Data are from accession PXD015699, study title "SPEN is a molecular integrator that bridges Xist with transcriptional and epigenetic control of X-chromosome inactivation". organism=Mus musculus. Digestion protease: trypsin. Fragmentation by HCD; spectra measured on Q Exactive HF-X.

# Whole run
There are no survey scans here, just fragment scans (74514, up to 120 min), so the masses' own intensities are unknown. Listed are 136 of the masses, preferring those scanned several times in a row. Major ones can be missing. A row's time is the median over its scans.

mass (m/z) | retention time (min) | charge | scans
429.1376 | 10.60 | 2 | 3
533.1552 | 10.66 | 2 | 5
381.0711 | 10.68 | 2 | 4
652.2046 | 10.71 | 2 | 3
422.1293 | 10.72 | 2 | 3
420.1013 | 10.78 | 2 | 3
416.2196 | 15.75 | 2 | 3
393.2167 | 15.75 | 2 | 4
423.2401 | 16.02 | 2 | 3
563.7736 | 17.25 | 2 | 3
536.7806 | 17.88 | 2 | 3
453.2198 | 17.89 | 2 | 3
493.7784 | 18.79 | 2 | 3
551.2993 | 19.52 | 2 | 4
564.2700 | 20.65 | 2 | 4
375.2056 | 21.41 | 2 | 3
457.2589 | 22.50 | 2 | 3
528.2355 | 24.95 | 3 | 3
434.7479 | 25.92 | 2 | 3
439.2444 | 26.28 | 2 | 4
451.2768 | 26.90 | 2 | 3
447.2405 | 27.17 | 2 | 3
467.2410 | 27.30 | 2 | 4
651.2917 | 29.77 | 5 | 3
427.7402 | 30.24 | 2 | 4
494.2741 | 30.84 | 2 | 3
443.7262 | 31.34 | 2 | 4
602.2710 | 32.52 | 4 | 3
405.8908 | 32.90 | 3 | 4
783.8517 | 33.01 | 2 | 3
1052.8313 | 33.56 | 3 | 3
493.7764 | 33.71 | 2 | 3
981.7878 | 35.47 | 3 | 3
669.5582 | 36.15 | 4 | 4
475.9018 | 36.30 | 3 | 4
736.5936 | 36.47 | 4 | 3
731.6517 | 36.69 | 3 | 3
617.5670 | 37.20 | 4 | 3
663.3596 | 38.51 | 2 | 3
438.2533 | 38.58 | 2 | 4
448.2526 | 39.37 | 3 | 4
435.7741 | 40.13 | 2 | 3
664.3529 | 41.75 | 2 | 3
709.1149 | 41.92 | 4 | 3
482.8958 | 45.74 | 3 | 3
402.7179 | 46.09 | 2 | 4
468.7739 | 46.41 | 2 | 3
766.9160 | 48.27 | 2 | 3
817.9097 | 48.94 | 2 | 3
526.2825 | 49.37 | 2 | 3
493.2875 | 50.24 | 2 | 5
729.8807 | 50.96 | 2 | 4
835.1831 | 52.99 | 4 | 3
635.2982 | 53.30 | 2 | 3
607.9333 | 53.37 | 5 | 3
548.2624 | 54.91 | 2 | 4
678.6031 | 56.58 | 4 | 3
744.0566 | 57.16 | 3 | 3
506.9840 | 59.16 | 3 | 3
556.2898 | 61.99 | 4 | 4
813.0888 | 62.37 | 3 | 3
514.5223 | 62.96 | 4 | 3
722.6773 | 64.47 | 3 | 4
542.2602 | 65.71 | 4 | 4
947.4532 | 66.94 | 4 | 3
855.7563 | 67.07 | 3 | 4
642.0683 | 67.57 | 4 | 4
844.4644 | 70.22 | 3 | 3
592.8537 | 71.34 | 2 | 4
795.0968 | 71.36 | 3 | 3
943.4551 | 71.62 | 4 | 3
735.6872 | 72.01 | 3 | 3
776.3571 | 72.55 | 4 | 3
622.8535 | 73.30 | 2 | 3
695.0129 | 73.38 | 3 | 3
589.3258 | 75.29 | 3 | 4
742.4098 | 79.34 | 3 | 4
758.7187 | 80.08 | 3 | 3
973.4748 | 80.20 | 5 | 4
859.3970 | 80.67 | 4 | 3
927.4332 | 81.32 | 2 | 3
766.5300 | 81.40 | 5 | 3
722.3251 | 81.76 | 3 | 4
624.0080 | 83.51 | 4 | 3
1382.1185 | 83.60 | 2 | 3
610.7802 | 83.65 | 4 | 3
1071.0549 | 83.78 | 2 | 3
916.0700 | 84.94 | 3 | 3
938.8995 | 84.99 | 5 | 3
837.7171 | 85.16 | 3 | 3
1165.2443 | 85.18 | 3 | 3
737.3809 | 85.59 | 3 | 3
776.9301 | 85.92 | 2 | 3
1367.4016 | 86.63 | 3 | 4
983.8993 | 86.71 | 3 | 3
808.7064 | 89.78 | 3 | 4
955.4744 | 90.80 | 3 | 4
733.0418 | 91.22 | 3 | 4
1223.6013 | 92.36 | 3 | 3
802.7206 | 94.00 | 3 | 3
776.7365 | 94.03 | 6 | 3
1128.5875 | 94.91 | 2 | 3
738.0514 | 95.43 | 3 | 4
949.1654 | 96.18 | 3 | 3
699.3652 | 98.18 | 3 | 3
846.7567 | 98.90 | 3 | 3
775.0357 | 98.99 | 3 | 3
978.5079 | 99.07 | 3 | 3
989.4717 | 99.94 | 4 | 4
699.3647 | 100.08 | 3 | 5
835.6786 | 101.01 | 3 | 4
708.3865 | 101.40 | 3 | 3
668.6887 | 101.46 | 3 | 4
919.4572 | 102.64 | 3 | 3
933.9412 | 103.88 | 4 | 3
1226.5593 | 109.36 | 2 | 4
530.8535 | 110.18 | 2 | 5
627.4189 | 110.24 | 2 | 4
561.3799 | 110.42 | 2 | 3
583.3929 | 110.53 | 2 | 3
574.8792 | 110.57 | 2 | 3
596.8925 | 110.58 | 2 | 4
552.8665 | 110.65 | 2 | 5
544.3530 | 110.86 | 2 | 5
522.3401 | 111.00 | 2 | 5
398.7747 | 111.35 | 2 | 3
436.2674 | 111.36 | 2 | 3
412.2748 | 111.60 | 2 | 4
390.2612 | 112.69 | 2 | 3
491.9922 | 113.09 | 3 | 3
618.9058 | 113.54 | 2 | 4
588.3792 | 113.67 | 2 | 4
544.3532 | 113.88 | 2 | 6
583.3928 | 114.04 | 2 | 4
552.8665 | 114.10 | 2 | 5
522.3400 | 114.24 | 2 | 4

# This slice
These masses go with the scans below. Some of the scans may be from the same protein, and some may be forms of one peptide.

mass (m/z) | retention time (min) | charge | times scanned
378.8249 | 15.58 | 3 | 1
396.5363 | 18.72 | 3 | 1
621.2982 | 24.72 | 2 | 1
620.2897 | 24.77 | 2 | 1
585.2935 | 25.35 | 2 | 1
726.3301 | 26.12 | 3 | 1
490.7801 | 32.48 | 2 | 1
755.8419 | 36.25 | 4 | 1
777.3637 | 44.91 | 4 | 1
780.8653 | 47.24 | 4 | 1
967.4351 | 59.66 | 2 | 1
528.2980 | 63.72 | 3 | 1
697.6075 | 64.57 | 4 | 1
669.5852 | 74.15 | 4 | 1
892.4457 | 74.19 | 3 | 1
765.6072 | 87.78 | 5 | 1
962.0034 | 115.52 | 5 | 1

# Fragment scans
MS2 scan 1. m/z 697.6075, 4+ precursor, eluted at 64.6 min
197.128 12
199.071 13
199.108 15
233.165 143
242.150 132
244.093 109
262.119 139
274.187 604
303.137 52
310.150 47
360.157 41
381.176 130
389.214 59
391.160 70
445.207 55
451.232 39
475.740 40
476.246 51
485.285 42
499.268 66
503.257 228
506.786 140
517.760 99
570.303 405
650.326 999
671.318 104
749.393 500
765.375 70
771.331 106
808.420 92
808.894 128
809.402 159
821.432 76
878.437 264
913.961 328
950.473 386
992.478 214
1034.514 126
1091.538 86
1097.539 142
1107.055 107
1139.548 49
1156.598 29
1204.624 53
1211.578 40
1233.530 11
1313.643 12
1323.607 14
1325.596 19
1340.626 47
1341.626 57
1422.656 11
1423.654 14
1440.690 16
Ion assignments:
  242.15 b2
  476.25 b4
  506.79 y9++
  765.38 y13++
  808.89 y14++
  809.40 y14++ 13C
  913.96 y16++
  1107.06 y20++
Leading candidate: LQYAVSGLEPLSWSEDHRVSVSTAR [good]
From: General transcription factor 3C polypeptide 4 (Gtf3c4, Q8BMQ2)

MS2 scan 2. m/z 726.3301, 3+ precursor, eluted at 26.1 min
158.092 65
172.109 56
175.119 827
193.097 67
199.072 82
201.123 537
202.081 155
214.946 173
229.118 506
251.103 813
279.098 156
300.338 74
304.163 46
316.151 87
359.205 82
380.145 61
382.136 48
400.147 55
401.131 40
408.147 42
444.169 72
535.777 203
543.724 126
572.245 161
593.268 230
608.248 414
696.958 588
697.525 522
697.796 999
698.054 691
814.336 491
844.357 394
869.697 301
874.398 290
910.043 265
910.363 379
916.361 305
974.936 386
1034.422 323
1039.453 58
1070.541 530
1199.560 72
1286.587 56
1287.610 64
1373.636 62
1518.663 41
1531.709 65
Ion assignments:
  201.12 a2
  229.12 b2
  316.15 b3
  535.78 y10++
  874.40 y17++
  974.94 y19++
  1039.45 y20++
  1070.54 y10
  1373.64 y13
  1531.71 y15
Leading candidate: VESNSEGTSSEPCADRPNAVK [good]
From: POU domain, class 5, transcription factor 1 (Pou5f1, P20263)

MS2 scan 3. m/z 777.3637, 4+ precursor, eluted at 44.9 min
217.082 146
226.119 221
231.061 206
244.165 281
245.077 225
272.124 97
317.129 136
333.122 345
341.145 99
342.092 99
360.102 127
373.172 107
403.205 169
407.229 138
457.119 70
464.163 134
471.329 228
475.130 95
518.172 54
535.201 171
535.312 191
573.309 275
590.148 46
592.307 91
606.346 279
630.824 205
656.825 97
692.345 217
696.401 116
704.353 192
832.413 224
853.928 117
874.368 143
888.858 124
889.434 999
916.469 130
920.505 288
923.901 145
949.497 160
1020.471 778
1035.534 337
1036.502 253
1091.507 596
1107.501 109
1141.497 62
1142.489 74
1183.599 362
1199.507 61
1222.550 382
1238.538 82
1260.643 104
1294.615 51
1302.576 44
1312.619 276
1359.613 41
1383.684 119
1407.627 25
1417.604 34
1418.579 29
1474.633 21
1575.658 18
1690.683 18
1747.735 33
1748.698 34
Ion assignments:
  272.12 b3
  373.17 b4
  535.31 y5
  606.35 y6
  630.82 y13++
  920.51 y10
  923.90 b18++
  1035.53 y11
  1260.64 y13
Leading candidate: VGDTDGTGNLDGKKEDEDPQDGGSLASTLSK [tentative]
From: G patch domain-containing protein 8 (Gpatch8, A2A6A1), if the peptide is right
Probably co-isolated: M(ox)GQMAMGGAMGINNR, charge 2, m/z 777.84; its peaks: b3 333.12, y3 403.21, b4 464.16, b5 535.20, y5 573.31, y6 704.35, y8 832.41, y9 889.43, y10 1020.47, y11 1091.51, y12 1222.55, y14 1407.63

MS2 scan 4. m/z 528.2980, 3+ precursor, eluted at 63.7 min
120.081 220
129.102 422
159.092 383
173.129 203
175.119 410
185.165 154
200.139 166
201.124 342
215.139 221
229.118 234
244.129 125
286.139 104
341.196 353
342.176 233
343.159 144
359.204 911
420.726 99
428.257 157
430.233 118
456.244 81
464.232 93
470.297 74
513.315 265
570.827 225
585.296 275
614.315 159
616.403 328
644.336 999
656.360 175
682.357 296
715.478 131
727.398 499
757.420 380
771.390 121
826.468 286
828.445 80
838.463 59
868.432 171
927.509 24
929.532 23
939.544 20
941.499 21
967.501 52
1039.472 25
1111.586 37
Ion assignments:
  175.12 y1
  201.12 a2
  229.12 b2
  244.13 int(DK)
  286.14 int(LDG)
  341.20 y3-H2O
  342.18 y3-NH3
  359.20 y3
  644.34 y6
  656.36 b6
  727.40 b7
  757.42 y7
  826.47 b8
  939.54 b9
Leading candidate: LDKDAIAVLDGIPSR [firm]
From: Anaphase-promoting complex subunit 7 (Anapc7, Q9WVM3)

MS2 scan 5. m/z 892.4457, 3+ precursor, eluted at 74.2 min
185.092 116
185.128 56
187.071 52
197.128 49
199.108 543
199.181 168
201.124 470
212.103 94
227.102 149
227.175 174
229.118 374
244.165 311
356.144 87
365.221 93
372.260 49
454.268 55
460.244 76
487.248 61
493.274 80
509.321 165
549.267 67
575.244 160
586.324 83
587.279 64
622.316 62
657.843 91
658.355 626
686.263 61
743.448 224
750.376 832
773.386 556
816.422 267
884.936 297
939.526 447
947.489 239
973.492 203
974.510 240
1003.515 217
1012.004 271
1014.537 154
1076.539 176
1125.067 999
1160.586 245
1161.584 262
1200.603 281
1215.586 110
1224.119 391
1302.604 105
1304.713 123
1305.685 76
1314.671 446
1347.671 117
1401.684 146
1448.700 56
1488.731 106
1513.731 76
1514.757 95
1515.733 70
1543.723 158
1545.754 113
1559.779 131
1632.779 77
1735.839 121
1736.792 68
Ion assignments:
  201.12 a2
  229.12 b2
  356.14 int(PEE)
  365.22 y3
  493.27 y4
  622.32 y5
  686.26 int(PEESQD)
  947.49 y16++
  1003.52 y17-NH3++
  1012.00 y17++
  1076.54 y18++
  1125.07 y19++
  1215.59 y21-NH3++
  1224.12 y21++
  1304.71 y11
Leading candidate: VEPTPEESQDMKALQKELEQFAK [good]
From: POU domain, class 5, transcription factor 1 (Pou5f1, P20263)

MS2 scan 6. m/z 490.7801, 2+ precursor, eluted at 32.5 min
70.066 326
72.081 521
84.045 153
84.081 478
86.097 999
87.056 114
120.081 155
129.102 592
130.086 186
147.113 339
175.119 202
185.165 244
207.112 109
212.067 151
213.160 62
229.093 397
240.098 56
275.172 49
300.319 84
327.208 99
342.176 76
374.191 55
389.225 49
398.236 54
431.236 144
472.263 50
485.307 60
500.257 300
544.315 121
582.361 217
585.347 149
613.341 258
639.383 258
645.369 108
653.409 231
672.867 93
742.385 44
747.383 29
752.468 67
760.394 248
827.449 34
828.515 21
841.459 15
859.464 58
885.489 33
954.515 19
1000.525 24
Ion assignments:
  70.07 immonium P
  84.05 immonium Q-NH3
  84.08 immonium K-NH3
  86.10 immonium L/I
  87.06 a1
  129.10 y1-H2O
  130.09 y1-NH3
  147.11 y1
  212.07 b2-NH3
  229.09 b2
  275.17 y2
  342.18 b3
  485.31 y4
  582.36 y5
  639.38 y6
  752.47 y7
Leading candidate: NNLGPPLQK [firm]
From: G patch domain-containing protein 8 (Gpatch8, A2A6A1)
Probably co-isolated: RQSQLVDTLQQR, charge 3, m/z 491.27; its peaks: y1 175.12, y3 431.24, b4 500.26, b5 613.34, y5 645.37, y6 760.39, y7 859.46

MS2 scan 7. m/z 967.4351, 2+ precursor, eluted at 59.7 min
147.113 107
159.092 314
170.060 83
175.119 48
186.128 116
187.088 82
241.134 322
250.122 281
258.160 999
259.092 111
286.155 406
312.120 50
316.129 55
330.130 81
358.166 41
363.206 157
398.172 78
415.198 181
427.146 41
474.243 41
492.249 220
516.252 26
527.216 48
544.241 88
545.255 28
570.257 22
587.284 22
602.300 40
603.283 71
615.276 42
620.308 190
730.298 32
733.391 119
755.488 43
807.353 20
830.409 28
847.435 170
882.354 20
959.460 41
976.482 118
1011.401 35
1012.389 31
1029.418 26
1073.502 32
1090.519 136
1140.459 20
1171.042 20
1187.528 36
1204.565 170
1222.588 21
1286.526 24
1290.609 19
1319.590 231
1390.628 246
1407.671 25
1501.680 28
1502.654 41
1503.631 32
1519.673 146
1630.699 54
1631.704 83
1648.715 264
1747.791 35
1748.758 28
Ion assignments:
  147.11 y1
  159.09 immonium W
  250.12 y2
  258.16 a2
  259.09 int(EE)
  286.16 b2
  312.12 int(EEA-H2O)
  330.13 int(EEA)
  363.21 y3
  415.20 b3
  474.24 y4-H2O
  492.25 y4
  544.24 b4
  587.28 a5
  602.30 y5-H2O
  603.28 y5-NH3
  615.28 b5
  620.31 y5
  730.30 b6
  733.39 y6
  830.41 y7-NH3
  847.44 y7
  976.48 y8
  1073.50 y9-NH3
  1090.52 y9
  1187.53 y10-NH3
  1204.57 y10
  1319.59 y11
  1390.63 y12
  1502.65 y13-NH3
  1519.67 y13
  1630.70 y14-H2O
  1631.70 y14-H2O 13C
  1648.72 y14
  1747.79 y15
Leading candidate: WVEEADNNENLQEICK [firm]
From: POU domain, class 5, transcription factor 1 (Pou5f1, P20263)

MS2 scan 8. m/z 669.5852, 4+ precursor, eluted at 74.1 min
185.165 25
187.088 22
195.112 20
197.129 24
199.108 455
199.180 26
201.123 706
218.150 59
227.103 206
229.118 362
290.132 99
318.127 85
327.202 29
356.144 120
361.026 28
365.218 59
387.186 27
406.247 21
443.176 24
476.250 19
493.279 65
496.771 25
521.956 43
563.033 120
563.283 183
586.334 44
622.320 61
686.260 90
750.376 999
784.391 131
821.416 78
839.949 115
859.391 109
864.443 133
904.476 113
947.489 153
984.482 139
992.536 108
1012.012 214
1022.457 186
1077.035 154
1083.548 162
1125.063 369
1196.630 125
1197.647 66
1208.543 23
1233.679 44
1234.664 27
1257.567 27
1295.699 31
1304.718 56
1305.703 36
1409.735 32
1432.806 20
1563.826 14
Same neutral mass as scan 5, in a different charge state and at about the same time. The peaks in common include scan 5's b2, y3, y4, y5, y11, y16++, y17++ and y19++.
Ion assignments:
  199.11 int(PT)
  201.12 a2
  218.15 y2
  227.10 int(EP)
  229.12 b2
  356.14 int(PEE)
  365.22 y3
  443.18 int(PEES)
  476.25 y4-NH3
  493.28 y4
  496.77 y8++
  521.96 y13+++
  622.32 y5
  686.26 int(PEESQD)
  750.38 y19+++
  839.95 y14++
  864.44 y7
  947.49 y16++
  992.54 y8
  1012.01 y17++
  1125.06 y19++
  1233.68 y10
  1304.72 y11
  1432.81 y12
Leading candidate: VEPTPEESQDMKALQKELEQFAK [firm]
From: POU domain, class 5, transcription factor 1 (Pou5f1, P20263)

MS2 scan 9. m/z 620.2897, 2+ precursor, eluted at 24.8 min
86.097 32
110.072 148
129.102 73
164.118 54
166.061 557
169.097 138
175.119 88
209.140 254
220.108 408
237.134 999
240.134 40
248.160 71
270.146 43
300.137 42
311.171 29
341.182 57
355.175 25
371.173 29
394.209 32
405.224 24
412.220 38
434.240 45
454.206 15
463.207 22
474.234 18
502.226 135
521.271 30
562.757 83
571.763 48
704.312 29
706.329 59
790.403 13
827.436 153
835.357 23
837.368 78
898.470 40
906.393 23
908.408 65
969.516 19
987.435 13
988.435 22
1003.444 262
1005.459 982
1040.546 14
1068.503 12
Ion assignments:
  110.07 immonium H
  175.12 y1
  209.14 a2
  237.13 b2
  300.14 y7-H2O++
  405.22 b4
  463.21 y5
  502.23 y11++
  706.33 b7
  835.36 y9
  906.39 y10
  1003.44 y11
Leading candidate: VHPAM(ox)AT(-h2o)AAGGCR [good]
From: Splicing factor 1 (Sf1, F6SRV1)

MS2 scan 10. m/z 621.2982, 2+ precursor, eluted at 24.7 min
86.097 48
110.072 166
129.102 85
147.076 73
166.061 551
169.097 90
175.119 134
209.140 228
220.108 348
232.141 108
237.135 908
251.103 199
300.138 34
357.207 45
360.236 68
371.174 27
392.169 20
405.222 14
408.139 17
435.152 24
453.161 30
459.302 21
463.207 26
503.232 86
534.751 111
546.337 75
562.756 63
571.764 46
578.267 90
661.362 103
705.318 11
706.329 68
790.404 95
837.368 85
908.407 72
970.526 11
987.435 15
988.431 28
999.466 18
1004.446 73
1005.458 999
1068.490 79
Compared with scan 9, this peptide measures about 2.02 Da heavier. The peaks in common include that scan's b2, b4, y1 and y5. Shifted by that mass, divided by the ion's charge: scan 9's y9 to 837.37, y10 to 908.41, y11 to 1005.46, y11++ to 503.23.
Ion assignments:
  110.07 immonium H
  169.10 int(PA)
  175.12 y1
  209.14 a2
  237.14 b2
  300.14 int(PAM)
  371.17 int(PAMA)
  392.17 y4
  405.22 b4
  463.21 y5
  503.23 y11++
  562.76 y12-H2O++
  571.76 y12++
  706.33 y8
  837.37 y9
  908.41 y10
  988.43 y11-NH3
  1005.46 y11
Leading candidate: VHPAMATAAGGCR [firm]
From: Splicing factor 1 (Sf1, F6SRV1)

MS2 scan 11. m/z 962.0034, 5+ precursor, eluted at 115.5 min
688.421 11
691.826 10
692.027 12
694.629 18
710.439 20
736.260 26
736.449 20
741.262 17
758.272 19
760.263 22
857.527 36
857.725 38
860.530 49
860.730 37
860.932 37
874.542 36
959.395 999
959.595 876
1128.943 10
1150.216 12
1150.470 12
Ion assignments: -
Leading candidate: not identified

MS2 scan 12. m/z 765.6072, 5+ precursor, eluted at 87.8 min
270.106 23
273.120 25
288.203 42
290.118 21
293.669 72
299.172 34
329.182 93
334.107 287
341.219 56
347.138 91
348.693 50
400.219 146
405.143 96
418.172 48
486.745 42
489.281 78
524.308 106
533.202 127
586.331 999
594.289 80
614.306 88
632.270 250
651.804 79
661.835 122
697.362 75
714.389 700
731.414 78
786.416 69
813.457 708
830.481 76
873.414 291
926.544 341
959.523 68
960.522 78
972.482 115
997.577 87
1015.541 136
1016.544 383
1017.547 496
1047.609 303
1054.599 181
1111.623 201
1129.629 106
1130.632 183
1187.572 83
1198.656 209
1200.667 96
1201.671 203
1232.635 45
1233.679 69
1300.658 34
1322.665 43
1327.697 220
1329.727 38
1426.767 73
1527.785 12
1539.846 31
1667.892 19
Ion assignments:
  524.31 y9++
  661.84 b13++
  1047.61 y9
  1233.68 y10
  1322.67 b13
Leading candidate: AGQGPKHPTGPFFPVLSKDESTALQWPSELLIFTK [tentative]
From: G patch domain-containing protein 8 (Gpatch8, A2A6A1), if the peptide is right

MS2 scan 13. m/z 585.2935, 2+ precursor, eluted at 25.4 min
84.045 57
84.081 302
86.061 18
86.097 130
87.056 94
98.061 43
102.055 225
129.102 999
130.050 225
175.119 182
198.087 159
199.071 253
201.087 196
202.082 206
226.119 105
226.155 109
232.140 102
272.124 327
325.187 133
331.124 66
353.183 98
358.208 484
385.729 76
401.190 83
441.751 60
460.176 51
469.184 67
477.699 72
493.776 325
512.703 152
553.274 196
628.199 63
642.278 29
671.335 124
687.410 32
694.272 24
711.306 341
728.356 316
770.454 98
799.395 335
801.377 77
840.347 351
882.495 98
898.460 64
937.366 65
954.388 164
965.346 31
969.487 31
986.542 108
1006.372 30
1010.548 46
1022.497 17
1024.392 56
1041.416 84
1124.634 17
Ion assignments:
  84.05 immonium E-H2O
  84.08 immonium K-NH3
  102.06 a1
  129.10 y1-H2O
  201.09 b2
  226.12 int(AGP)
  272.12 b3
  325.19 int(VAGP)
  353.18 b4-H2O
  358.21 y4
  671.34 y7
  728.36 y8
  799.40 y9
  898.46 y10
Leading candidate: EAAVAGPSEPGGK [firm]
From: G patch domain-containing protein 8 (Gpatch8, A2A6A1)

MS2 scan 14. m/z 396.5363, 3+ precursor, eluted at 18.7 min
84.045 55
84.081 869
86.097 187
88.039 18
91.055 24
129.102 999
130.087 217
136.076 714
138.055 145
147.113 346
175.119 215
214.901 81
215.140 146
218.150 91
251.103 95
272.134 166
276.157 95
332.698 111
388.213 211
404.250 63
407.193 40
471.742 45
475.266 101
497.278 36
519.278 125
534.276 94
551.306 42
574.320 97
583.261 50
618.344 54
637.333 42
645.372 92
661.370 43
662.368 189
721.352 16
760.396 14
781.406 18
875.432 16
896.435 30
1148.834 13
Ion assignments:
  84.05 immonium E-H2O
  84.08 immonium K-NH3
  88.04 immonium D
  129.10 y1-H2O
  130.09 y1-NH3
  136.08 immonium Y
  147.11 y1
  276.16 y2
  404.25 y3
  407.19 b3
  519.28 y4
  618.34 y5
  781.41 y6
  896.44 y7
Leading candidate: YKDYVDKEK [firm]
From: G patch domain-containing protein 8 (Gpatch8, A2A6A1)

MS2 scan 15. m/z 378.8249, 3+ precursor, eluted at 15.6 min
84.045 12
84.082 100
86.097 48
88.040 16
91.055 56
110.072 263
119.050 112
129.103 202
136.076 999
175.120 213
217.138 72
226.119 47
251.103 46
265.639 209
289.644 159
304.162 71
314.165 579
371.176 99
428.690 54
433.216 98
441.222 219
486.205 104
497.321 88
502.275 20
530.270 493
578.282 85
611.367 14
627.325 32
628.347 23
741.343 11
Ion assignments:
  84.05 immonium E-H2O
  88.04 immonium D
  110.07 immonium H
  136.08 immonium Y
  175.12 y1
  251.10 a2
  289.64 y4++
  304.16 y2
  371.18 y5++
  428.69 y6++
  441.22 y3
  486.21 y7++
  578.28 y4
  741.34 y5
Leading candidate: YDDYHHER [firm]
From: Splicing factor 1 (Sf1, F6SRV1)

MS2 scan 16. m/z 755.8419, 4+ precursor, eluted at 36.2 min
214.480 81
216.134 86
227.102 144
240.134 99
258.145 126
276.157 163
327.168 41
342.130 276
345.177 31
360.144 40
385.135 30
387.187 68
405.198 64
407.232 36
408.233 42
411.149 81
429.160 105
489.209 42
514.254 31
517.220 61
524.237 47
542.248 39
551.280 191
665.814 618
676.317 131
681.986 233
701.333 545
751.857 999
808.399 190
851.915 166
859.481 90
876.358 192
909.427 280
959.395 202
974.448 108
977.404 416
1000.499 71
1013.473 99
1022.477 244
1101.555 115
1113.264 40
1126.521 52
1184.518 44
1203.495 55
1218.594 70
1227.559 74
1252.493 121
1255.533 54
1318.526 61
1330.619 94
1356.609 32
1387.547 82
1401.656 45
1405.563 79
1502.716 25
Ion assignments:
  216.13 b2
  227.10 int(PE)
  258.15 y2-H2O
  276.16 y2
  327.17 b3-H2O
  342.13 int(PED)
  345.18 b3
  387.19 y3-H2O
  405.20 y3
  429.16 int(PEDS)
  489.21 b9++
  517.22 b5
  542.25 int(PEDSL)
  551.28 y10++
  665.81 y13++
  681.99 y20+++
  701.33 y14++
  751.86 y15++
  808.40 y16++
  851.92 y17++
  876.36 b8
  909.43 y18++
  959.40 b9-H2O
  977.40 b9
  1000.50 y9
  1013.47 y20-H2O++
  1022.48 y20++
  1101.56 y10
  1203.50 b11
  1318.53 b12
  1330.62 y13
  1387.55 b13-H2O
  1401.66 y14
  1405.56 b13
  1502.72 y15
Leading candidate: SKEGDTEETPEDSLTAGGDTGGREPVEEK [firm]
From: General transcription factor 3C polypeptide 4 (Gtf3c4, Q8BMQ2)

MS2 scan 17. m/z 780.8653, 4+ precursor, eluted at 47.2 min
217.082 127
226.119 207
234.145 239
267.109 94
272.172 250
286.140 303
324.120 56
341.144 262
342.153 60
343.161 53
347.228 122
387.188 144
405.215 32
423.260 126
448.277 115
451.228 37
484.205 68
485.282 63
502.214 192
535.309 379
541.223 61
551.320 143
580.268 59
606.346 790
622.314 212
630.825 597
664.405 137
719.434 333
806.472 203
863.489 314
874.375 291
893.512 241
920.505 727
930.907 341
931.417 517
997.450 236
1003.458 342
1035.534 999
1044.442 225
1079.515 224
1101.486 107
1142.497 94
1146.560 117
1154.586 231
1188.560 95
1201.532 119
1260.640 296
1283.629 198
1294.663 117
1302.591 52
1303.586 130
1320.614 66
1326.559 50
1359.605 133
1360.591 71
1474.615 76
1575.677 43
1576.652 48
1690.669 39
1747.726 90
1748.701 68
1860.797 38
Ion assignments: -
Leading candidate: unknown

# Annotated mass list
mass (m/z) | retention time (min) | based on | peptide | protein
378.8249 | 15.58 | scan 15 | YDDYHHER | Sf1
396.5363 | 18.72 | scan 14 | YKDYVDKEK | Gpatch8
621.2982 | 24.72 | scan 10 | VHPAMATAAGGCR | Sf1
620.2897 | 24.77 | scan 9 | VHPAM(ox)AT(-h2o)AAGGCR | Sf1
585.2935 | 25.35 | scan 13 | EAAVAGPSEPGGK | Gpatch8
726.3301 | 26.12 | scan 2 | VESNSEGTSSEPCADRPNAVK | Pou5f1
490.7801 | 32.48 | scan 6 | NNLGPPLQK | Gpatch8
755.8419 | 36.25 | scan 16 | SKEGDTEETPEDSLTAGGDTGGREPVEEK | Gtf3c4
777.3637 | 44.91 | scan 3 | VGDTDGTGNLDGKKEDEDPQDGGSLASTLSK (uncertain) | Gpatch8, if the peptide is right
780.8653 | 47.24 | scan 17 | no label | -
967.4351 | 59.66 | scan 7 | WVEEADNNENLQEICK | Pou5f1
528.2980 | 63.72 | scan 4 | LDKDAIAVLDGIPSR | Anapc7
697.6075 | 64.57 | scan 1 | LQYAVSGLEPLSWSEDHRVSVSTAR | Gtf3c4
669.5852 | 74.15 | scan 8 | VEPTPEESQDMKALQKELEQFAK | Pou5f1
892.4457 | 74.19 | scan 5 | VEPTPEESQDMKALQKELEQFAK | Pou5f1
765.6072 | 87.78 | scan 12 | AGQGPKHPTGPFFPVLSKDESTALQWPSELLIFTK (uncertain) | Gpatch8, if the peptide is right
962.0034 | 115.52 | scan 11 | no label | -

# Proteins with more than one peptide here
- Scans 1 and 16: 2 peptides of General transcription factor 3C polypeptide 4 (Gtf3c4, Q8BMQ2). These scans cover residues 56-80 and 635-663 of its 817 residues.
- Scans 2, 5, 7 and 8: 3 peptides of POU domain, class 5, transcription factor 1 (Pou5f1, P20263). These scans cover residues 98-118, 122-144 and 200-215 of its 352 residues.
- Scans 6, 13 and 14: 3 peptides of G patch domain-containing protein 8 (Gpatch8, A2A6A1). These scans cover residues 115-123, 289-297 and 467-479 of its 1505 residues. Scans 3 and 12 may belong here too.
- Scans 9, 10 and 15: 2 peptides of Splicing factor 1 (Sf1, F6SRV1). These scans cover residues 132-139 and 143-155 of its 171 residues.